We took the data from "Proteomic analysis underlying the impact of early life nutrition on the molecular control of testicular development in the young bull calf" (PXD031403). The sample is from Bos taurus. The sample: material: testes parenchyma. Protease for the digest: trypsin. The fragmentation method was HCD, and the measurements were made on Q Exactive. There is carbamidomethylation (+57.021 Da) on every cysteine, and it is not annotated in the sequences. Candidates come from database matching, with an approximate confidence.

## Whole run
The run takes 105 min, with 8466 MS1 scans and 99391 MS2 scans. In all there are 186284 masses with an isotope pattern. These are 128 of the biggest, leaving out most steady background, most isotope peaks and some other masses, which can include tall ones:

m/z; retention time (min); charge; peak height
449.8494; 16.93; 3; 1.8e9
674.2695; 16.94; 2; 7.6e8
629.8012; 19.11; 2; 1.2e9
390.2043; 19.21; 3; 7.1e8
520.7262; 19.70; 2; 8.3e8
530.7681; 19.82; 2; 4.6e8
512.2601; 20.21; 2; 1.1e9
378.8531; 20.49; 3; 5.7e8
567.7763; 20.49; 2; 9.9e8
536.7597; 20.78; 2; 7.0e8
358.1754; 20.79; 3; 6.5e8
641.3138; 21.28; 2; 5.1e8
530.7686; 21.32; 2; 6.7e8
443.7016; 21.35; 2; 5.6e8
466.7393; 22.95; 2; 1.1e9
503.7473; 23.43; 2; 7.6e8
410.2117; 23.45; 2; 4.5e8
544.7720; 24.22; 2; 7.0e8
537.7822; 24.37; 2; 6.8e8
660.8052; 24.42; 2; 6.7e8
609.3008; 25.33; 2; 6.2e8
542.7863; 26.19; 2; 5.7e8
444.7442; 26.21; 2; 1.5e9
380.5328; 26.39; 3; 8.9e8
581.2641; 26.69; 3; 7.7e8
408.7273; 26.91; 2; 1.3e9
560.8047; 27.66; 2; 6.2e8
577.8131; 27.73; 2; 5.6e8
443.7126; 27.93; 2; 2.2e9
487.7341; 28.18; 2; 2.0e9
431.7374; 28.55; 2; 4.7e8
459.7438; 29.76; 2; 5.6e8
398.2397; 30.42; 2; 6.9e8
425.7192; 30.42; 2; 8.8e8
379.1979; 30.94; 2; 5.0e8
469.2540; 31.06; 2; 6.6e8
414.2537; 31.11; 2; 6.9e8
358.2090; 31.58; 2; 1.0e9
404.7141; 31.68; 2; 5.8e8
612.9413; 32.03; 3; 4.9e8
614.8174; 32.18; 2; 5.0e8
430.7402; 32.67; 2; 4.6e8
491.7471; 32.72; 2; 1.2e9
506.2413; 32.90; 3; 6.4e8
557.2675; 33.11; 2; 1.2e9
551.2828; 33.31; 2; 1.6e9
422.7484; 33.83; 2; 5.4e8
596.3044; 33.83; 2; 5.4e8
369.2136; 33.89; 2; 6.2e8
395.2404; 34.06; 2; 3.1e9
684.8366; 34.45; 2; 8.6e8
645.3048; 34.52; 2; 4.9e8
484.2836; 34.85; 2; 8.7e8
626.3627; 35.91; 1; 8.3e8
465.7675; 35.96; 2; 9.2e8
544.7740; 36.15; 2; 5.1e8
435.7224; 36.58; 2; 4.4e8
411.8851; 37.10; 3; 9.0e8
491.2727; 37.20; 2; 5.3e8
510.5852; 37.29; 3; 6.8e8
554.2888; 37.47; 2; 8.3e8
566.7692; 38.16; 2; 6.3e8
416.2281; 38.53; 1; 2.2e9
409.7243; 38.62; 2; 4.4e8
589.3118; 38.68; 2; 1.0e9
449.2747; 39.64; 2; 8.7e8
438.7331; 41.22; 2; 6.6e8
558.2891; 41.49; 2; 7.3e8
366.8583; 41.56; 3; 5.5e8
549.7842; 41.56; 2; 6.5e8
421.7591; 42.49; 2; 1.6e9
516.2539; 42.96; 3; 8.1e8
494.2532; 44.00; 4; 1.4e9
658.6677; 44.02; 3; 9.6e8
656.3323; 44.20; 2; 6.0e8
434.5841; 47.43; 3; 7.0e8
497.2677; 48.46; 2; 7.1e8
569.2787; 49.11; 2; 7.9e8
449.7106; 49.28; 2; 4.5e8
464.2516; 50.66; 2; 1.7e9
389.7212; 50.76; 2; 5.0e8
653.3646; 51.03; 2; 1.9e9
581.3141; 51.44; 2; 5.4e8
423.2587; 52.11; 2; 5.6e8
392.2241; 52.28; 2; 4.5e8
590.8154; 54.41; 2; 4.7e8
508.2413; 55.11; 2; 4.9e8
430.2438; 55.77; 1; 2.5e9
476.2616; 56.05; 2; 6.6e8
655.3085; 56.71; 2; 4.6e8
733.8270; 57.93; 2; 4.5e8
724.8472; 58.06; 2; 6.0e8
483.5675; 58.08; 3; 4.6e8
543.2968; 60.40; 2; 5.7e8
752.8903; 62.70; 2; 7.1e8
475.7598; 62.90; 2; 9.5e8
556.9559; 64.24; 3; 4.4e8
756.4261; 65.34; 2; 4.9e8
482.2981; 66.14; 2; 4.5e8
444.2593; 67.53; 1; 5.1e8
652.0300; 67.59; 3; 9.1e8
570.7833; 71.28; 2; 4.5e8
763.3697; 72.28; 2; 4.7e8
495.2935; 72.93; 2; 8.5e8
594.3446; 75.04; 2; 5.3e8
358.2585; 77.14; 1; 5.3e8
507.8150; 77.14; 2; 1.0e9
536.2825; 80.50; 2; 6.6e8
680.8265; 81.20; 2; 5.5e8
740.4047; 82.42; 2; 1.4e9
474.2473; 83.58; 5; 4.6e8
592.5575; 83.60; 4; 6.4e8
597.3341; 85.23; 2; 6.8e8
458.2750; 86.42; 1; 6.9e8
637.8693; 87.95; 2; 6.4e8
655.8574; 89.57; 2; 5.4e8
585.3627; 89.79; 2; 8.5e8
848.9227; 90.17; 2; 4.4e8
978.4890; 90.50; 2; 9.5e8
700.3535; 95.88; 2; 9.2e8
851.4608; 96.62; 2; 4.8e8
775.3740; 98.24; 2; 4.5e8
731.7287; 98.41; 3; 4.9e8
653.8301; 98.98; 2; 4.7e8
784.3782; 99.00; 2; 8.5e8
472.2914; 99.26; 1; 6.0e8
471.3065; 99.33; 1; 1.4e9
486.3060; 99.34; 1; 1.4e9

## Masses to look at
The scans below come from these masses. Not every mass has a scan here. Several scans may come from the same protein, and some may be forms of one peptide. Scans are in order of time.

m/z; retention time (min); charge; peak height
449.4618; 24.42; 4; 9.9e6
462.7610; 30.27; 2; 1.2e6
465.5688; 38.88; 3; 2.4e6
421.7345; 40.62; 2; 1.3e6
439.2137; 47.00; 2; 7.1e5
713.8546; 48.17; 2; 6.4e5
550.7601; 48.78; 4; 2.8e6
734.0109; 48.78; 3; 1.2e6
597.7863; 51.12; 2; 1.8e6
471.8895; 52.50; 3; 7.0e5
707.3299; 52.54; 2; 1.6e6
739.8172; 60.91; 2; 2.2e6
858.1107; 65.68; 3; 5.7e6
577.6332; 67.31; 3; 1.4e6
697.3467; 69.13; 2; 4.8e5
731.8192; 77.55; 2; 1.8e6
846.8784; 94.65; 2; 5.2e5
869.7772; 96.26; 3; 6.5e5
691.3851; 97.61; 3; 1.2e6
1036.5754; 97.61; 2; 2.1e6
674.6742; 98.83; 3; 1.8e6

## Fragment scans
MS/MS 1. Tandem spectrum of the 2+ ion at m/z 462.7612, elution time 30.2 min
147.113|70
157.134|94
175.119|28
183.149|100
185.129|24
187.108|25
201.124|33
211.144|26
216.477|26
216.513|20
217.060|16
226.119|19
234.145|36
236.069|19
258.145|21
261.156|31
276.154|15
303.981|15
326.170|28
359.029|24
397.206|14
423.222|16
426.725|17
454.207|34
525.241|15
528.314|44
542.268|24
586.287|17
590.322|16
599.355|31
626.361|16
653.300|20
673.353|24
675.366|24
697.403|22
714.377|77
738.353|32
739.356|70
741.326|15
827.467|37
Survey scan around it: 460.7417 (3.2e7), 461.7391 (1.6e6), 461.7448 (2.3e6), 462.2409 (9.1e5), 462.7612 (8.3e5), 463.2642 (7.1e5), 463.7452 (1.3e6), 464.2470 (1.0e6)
First choice: PLDAPAVNK
Probability: 99%
Protein: WIZ zinc finger (WIZ, F1MLJ0)
Peak identities: 147.113 y1 | 261.156 y2 | 528.314 y5 | 599.355 y6 | 714.377 y7 | 827.467 y8 | 211.144 b2 | 326.170 b3 | 397.206 b4 | 183.149 a2

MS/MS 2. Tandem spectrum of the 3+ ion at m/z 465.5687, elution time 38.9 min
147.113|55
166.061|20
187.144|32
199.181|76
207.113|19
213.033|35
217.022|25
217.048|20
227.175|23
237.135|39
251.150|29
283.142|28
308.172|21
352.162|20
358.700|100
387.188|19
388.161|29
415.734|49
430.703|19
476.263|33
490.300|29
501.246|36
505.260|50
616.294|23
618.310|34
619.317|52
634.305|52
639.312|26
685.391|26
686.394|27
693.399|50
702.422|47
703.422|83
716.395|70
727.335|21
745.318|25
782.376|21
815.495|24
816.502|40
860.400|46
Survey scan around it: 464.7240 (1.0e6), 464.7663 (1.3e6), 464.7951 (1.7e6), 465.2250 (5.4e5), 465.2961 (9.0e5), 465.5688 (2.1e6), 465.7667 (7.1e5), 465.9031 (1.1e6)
First choice: NGLHLPEETQEK
Probability: 90%
Protein: Thimet oligopeptidase (THOP1, Q1JPJ8)
Peak identities: 147.113 y1 | 505.260 y4 | 634.305 y5 | 860.400 y7 | 430.703 y7^2+ | 387.188 y3-NH3 | 616.294 y5-H2O

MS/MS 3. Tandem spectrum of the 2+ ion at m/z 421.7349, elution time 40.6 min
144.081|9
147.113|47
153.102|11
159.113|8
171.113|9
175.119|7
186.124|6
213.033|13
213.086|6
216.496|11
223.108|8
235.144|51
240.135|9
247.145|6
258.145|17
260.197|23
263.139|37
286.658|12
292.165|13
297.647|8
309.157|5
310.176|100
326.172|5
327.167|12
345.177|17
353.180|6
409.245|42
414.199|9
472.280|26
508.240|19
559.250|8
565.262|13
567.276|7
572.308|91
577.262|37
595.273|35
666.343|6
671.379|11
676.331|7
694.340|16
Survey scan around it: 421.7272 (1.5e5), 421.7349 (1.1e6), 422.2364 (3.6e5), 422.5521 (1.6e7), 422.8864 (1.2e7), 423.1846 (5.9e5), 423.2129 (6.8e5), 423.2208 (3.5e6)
First choice: QELPDLK
Probability: 90%
Protein: WIZ zinc finger (WIZ, F1MLJ0)
Peak identities: 147.113 y1 | 260.197 y2 | 472.280 y4 | 353.180 b3-H2O | 565.262 b5-H2O
Probable second peptide in the scan: KESYSVYVYK [z=3] - 258.145 b2 | 310.176 y2 | 345.177 b3 | 409.245 y3 | 508.240 b4 | 572.308 y4 | 595.273 b5 | 671.379 y5 | 694.340 b6

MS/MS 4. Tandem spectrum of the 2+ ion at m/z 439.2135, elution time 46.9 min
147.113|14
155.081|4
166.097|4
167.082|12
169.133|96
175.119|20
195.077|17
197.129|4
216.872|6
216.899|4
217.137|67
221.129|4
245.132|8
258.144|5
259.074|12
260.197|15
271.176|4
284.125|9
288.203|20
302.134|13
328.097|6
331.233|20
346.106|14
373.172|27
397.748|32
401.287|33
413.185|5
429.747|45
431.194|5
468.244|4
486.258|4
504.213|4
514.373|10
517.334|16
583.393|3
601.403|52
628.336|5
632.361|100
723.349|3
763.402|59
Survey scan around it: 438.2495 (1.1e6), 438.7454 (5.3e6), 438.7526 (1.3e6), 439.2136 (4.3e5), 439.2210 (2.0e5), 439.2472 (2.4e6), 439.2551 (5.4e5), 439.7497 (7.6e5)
First choice: GPEFWNK
Probability: 90%
Protein: Ufm1-specific protease 2 (UFSP2, E1BK69)
Peak identities: 147.113 y1 | 723.349 y5 | 155.081 b2 | 284.125 b3 | 431.194 b4 | 413.185 b4-H2O

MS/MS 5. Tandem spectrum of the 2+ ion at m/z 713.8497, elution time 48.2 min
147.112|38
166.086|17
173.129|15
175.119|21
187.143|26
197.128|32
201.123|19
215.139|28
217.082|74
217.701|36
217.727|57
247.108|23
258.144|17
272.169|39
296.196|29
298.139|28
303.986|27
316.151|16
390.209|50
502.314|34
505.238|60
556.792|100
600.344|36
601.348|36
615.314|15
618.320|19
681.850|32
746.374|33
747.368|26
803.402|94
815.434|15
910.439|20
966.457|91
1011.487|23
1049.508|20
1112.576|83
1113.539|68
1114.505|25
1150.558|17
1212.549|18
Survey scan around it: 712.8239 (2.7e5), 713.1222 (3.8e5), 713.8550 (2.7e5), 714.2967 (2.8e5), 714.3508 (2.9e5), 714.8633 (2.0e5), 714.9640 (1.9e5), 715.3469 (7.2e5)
First choice: LTVM(+15.99)YGQIN(+0.98)GASR
Probability: 90%
Protein: E3 ubiquitin/ISG15 ligase TRIM25 (TRIM25, A6QLA8)
Peak identities: 175.119 y1 | 390.209 y4 | 505.238 y5 | 618.320 y6 | 746.374 y7 | 803.402 y8 | 966.457 y9 | 1212.549 y11 | 215.139 b2 | 197.128 b2-H2O | 296.196 b3-H2O | 187.143 a2 | 681.850 p-CH4SO^2+

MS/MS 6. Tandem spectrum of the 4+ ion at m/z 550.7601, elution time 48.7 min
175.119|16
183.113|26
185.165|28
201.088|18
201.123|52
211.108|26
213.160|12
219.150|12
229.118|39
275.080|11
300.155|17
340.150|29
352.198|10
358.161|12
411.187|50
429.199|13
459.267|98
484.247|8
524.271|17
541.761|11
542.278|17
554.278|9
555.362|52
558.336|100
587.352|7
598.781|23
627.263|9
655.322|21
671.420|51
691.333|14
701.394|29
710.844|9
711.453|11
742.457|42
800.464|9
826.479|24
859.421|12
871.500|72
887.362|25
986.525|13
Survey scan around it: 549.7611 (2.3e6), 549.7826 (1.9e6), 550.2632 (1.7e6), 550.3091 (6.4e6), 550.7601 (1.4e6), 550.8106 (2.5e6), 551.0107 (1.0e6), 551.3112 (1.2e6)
First choice: VFQGSDEQLNDLYHNHQR
Probability: 90%
Protein: DNA repair protein RAD50 (RAD50, G3X6W2)
Peak identities: 175.119 y1 | 554.278 y4 | 691.333 y5 | 484.247 y7^2+ | 541.761 y8^2+ | 598.781 y9^2+ | 655.322 y10^2+ | 710.844 y11-NH3^2+ | 219.150 a2
Probable second peptide in the scan: EVEALVGQVR [z=2] - 229.118 b2 | 358.161 b3 | 429.199 b4 | 459.267 y4 | 558.336 y5 | 671.420 y6 | 742.457 y7 | 871.500 y8

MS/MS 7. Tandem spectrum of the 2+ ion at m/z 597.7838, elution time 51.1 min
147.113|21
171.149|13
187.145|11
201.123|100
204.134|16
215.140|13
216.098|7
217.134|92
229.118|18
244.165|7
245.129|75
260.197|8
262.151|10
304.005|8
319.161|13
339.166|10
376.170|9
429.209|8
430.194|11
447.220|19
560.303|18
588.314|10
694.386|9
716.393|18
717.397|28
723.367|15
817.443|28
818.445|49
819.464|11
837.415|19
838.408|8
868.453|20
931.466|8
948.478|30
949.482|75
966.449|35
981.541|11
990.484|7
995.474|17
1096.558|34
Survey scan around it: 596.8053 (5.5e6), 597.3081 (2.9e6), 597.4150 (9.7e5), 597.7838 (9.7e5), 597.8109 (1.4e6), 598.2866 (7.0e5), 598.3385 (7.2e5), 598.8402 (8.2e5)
First choice: DIENYIQDGK
Probability: 99%
Protein: DNA repair protein RAD50 (RAD50, G3X6W2)
Peak identities: 147.113 y1 | 204.134 y2 | 319.161 y3 | 447.220 y4 | 560.303 y5 | 723.367 y6 | 837.415 y7 | 966.449 y8 | 229.118 b2 | 429.209 y4-H2O | 430.194 y4-NH3 | 201.123 a2

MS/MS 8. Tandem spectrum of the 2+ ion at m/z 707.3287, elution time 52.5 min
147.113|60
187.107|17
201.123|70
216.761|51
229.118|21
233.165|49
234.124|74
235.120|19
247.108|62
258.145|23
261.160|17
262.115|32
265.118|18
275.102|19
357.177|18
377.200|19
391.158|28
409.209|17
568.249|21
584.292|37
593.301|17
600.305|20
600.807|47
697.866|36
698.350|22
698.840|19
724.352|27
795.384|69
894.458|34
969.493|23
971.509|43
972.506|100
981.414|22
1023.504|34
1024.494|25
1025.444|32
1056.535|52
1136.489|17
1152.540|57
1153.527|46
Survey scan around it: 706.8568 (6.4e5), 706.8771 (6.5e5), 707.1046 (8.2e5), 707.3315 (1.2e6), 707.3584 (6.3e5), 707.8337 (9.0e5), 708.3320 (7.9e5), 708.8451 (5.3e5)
First choice: FIQFEQEEDTK
Probability: 90%
Protein: Ufm1-specific protease 2 (UFSP2, E1BK69)
Peak identities: 147.113 y1 | 1025.444 y8 | 261.160 b2 | 1136.489 y9-NH3 | 568.249 y9-H2O^2+ | 233.165 a2

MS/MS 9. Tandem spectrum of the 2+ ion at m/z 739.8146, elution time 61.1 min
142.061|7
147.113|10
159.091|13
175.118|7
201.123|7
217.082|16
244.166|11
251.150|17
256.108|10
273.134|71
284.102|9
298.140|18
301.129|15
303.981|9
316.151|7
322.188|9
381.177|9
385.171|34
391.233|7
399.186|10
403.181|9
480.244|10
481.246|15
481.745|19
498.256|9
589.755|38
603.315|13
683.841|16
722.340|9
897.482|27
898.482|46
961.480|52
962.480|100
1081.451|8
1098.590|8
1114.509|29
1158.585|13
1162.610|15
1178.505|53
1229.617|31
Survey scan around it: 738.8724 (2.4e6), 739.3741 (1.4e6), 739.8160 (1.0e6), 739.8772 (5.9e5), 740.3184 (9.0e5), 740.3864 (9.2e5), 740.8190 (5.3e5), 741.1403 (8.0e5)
First choice: NWPSDEM(+15.99)PDFPK
Probability: 99%
Protein: Rho GTPase activating protein 1 (ARHGAP1, F6RWK1)
Peak identities: 147.113 y1 | 244.166 y2 | 391.233 y3 | 603.315 y5 | 1081.451 y9 | 1178.505 y10 | 589.755 y10^2+ | 301.129 b2 | 1114.509 y10-CH4SO | 284.102 b2-NH3 | 273.134 a2 | 159.091 W immonium

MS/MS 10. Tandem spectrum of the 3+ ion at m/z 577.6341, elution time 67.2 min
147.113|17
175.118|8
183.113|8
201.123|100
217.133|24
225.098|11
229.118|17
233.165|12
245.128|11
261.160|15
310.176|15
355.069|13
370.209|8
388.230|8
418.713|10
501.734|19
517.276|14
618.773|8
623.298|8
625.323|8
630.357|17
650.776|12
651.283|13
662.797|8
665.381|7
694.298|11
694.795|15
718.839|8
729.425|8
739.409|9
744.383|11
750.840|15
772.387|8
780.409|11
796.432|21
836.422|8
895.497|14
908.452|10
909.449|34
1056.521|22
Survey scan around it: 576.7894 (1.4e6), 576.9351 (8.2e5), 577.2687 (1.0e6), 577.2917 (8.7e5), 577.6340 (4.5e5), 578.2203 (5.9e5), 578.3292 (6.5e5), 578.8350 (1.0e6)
First choice: LHEDHLEQVLEAAAR
Probability: 90%
Protein: Exosome complex component RRP41 (EXOSC4, Q7YRA3)
Peak identities: 175.118 y1 | 388.230 y4 | 517.276 y5 | 630.357 y6 | 729.425 y7 | 501.734 b8^2+

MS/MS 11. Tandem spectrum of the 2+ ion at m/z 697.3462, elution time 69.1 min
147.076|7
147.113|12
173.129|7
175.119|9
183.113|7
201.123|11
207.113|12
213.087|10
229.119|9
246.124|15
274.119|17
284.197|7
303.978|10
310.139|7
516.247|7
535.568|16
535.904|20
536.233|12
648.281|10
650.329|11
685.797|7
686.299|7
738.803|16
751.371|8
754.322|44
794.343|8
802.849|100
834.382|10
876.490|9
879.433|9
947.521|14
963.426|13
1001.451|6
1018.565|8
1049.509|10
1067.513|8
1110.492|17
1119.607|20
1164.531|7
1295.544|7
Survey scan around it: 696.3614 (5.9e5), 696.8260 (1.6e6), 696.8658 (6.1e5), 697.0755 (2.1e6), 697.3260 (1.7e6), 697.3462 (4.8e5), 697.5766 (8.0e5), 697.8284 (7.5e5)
First choice: LGIFEDTEDVAGK
Probability: 90%
Protein: a variant or close relative of Calcium-transporting ATPase (ATP2A2, A0AAA9T933)
Peak identities: 147.113 y1 | 834.382 y8 | 963.426 y9 | 1110.492 y10 | 284.197 b3

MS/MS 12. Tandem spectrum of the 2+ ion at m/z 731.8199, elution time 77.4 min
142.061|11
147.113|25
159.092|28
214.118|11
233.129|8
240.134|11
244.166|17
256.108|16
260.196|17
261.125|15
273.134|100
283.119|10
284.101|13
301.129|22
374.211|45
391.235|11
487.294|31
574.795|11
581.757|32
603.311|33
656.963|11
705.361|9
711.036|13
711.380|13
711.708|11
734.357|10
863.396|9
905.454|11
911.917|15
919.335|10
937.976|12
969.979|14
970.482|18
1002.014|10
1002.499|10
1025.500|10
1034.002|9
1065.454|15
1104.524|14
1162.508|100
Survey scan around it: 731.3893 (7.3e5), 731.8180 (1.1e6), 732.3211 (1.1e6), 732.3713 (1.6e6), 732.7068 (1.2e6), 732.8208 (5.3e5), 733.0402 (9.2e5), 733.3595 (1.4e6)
Compared with scan 9, the neutral mass is about 15.99 Da lighter. Recurring here: that scan's b2, y1, y2, y3 and y5. Shifted by that mass, divided by the ion's charge: scan 9's y9 to 1065.454, y10 to 1162.508, y10^2+ to 581.757.
First choice: NWPSDEMPDFPK
Probability: 99%
Protein: Rho GTPase activating protein 1 (ARHGAP1, F6RWK1)
Peak identities: 147.113 y1 | 244.166 y2 | 391.235 y3 | 603.311 y5 | 734.357 y6 | 863.396 y7 | 1065.454 y9 | 1162.508 y10 | 581.757 y10^2+ | 301.129 b2 | 374.211 y3-NH3 | 283.119 b2-H2O | 284.101 b2-NH3 | 273.134 a2 | 159.092 W immonium

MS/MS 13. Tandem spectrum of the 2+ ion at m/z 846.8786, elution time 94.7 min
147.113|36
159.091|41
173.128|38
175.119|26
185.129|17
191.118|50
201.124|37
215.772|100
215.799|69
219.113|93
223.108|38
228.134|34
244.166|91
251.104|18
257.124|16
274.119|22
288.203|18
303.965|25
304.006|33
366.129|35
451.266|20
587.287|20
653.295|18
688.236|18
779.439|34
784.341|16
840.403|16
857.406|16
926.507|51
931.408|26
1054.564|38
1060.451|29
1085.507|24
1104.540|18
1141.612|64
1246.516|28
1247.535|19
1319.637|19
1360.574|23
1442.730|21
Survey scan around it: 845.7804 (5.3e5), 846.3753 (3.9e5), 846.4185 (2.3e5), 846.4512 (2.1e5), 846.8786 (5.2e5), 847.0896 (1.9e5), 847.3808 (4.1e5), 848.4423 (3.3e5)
First choice: FALNGEEFMM(+15.99)FDPK via the M+1 peak
Probability: 95%
Protein: IgG receptor FcRn large subunit p51 (FCGRT, F6R592)
Peak identities: 147.113 y1 | 244.166 y2 | 653.295 y5 | 784.341 y6 | 931.408 y7 | 1060.451 y8 | 1246.516 y10 | 1360.574 y11 | 219.113 b2 | 191.118 a2

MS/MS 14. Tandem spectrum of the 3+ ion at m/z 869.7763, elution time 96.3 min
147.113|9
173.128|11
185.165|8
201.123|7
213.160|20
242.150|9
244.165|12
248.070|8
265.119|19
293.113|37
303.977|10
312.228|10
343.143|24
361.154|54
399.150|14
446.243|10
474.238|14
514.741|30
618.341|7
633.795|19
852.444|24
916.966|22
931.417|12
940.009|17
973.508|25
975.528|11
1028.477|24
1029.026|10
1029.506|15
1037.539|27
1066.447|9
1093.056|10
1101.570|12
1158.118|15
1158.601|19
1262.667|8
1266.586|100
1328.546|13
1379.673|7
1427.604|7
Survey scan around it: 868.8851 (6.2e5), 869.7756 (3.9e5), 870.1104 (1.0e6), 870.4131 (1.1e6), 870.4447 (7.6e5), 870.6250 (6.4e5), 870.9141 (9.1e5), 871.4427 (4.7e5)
First choice: YELQQLEGSSDRILELDQELTK
Probability: 90%
Protein: DNA repair protein RAD50 (RAD50, G3X6W2)
Peak identities: 147.113 y1 | 618.341 y5 | 852.444 y15^2+ | 916.966 y16^2+ | 973.508 y17^2+ | 1037.539 y18^2+ | 1101.570 y19^2+ | 1158.118 y20^2+ | 293.113 b2 | 1029.026 y18-NH3^2+ | 1093.056 y19-NH3^2+ | 265.119 a2
Probable second peptide in the scan: CSLLPQDMMSYIGPK [z=2] - 244.165 y2 | 248.070 b2 | 361.154 b3 | 474.238 b4 | 1266.586 y11 | 1379.673 y12

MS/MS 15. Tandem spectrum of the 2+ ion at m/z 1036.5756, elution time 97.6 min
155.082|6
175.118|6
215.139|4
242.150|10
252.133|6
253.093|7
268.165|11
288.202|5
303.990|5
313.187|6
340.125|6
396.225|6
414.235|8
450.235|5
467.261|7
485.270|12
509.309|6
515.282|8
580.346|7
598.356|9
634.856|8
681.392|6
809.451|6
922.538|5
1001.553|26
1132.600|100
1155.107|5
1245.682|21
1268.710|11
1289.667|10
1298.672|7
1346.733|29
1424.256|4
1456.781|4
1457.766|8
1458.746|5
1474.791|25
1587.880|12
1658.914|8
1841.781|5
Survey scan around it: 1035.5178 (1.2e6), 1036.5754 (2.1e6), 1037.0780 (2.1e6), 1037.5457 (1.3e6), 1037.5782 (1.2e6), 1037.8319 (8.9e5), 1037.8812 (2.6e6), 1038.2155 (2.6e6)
First choice: ATLQALQTLPEENYLVLR
Probability: 90%
Protein: Rho GTPase activating protein 1 (ARHGAP1, F6RWK1)
Peak identities: 175.118 y1 | 288.202 y2 | 1132.600 y9 | 1245.682 y10 | 1346.733 y11 | 1474.791 y12 | 1587.880 y13 | 1658.914 y14 | 414.235 b4 | 485.270 b5 | 598.356 b6 | 1456.781 y12-H2O | 1457.766 y12-NH3 | 155.082 b2-H2O | 268.165 b3-H2O | 396.225 b4-H2O | 467.261 b5-H2O | 580.346 b6-H2O | 809.451 b8-H2O | 922.538 b9-H2O | 215.139 internal TL | 242.150 internal LQ | 313.187 internal LQA

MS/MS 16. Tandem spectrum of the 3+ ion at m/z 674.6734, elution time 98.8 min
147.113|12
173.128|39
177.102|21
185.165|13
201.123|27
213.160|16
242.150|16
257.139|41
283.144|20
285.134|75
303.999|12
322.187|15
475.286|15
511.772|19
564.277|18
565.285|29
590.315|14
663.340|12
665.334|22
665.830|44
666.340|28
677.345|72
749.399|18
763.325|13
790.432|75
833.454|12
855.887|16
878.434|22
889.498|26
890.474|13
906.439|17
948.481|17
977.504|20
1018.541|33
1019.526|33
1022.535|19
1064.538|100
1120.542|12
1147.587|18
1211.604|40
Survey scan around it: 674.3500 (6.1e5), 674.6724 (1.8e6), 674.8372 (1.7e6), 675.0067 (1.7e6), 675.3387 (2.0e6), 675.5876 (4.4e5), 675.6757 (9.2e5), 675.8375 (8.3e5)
First choice: GFQTEAELQEVISDLQSK
Probability: 90%
Protein: DNA repair protein RAD50 (RAD50, G3X6W2)
Peak identities: 147.113 y1 | 475.286 y4 | 590.315 y5 | 677.345 y6 | 790.432 y7 | 889.498 y8 | 1018.541 y9 | 763.325 b7 | 565.285 y10-NH3^2+ | 177.102 a2
Probable second peptide in the scan: HFSVEGQLEFR [z=2] - 285.134 b2 | 322.187 y2 | 749.399 y6 | 878.434 y7 | 977.504 y8 | 1064.538 y9 | 1211.604 y10

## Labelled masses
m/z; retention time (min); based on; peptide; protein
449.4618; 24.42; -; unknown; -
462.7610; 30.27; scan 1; PLDAPAVNK; WIZ
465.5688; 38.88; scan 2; NGLHLPEETQEK; THOP1
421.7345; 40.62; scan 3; QELPDLK; WIZ
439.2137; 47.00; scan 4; GPEFWNK; UFSP2
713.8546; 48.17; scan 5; LTVM(+15.99)YGQIN(+0.98)GASR; TRIM25
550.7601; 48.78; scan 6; VFQGSDEQLNDLYHNHQR; RAD50
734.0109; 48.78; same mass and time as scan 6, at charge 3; VFQGSDEQLNDLYHNHQR; RAD50
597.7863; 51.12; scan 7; DIENYIQDGK; RAD50
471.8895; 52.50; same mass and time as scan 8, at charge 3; FIQFEQEEDTK; UFSP2
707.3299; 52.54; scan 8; FIQFEQEEDTK; UFSP2
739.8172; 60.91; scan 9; NWPSDEM(+15.99)PDFPK; ARHGAP1
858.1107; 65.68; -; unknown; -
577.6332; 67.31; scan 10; LHEDHLEQVLEAAAR; EXOSC4
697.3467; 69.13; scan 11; LGIFEDTEDVAGK; a variant or close relative of ATP2A2
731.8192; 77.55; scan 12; NWPSDEMPDFPK; ARHGAP1
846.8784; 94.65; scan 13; FALNGEEFMM(+15.99)FDPK via the M+1 peak; FCGRT
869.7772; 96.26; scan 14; YELQQLEGSSDRILELDQELTK; RAD50
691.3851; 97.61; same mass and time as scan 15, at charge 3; ATLQALQTLPEENYLVLR; ARHGAP1
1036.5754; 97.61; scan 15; ATLQALQTLPEENYLVLR; ARHGAP1
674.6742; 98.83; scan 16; GFQTEAELQEVISDLQSK; RAD50

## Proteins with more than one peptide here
- Scans 1 and 3: 2 peptides of WIZ zinc finger (WIZ, F1MLJ0). These scans cover residues 972-978 and 1069-1077 of its 1897 residues.
- Scans 4 and 8: 2 peptides of Ufm1-specific protease 2 (UFSP2, E1BK69). These scans cover residues 87-97 and 448-454 of its 469 residues.
- Scans 6, 7, 14 and 16: 4 peptides of DNA repair protein RAD50 (RAD50, G3X6W2). These scans cover residues 296-313, 462-483, 687-704 and 960-969 of its 1312 residues.
- Scans 9, 12 and 15: 2 peptides of Rho GTPase activating protein 1 (ARHGAP1, F6RWK1). These scans cover residues 32-43 and 352-369 of its 439 residues.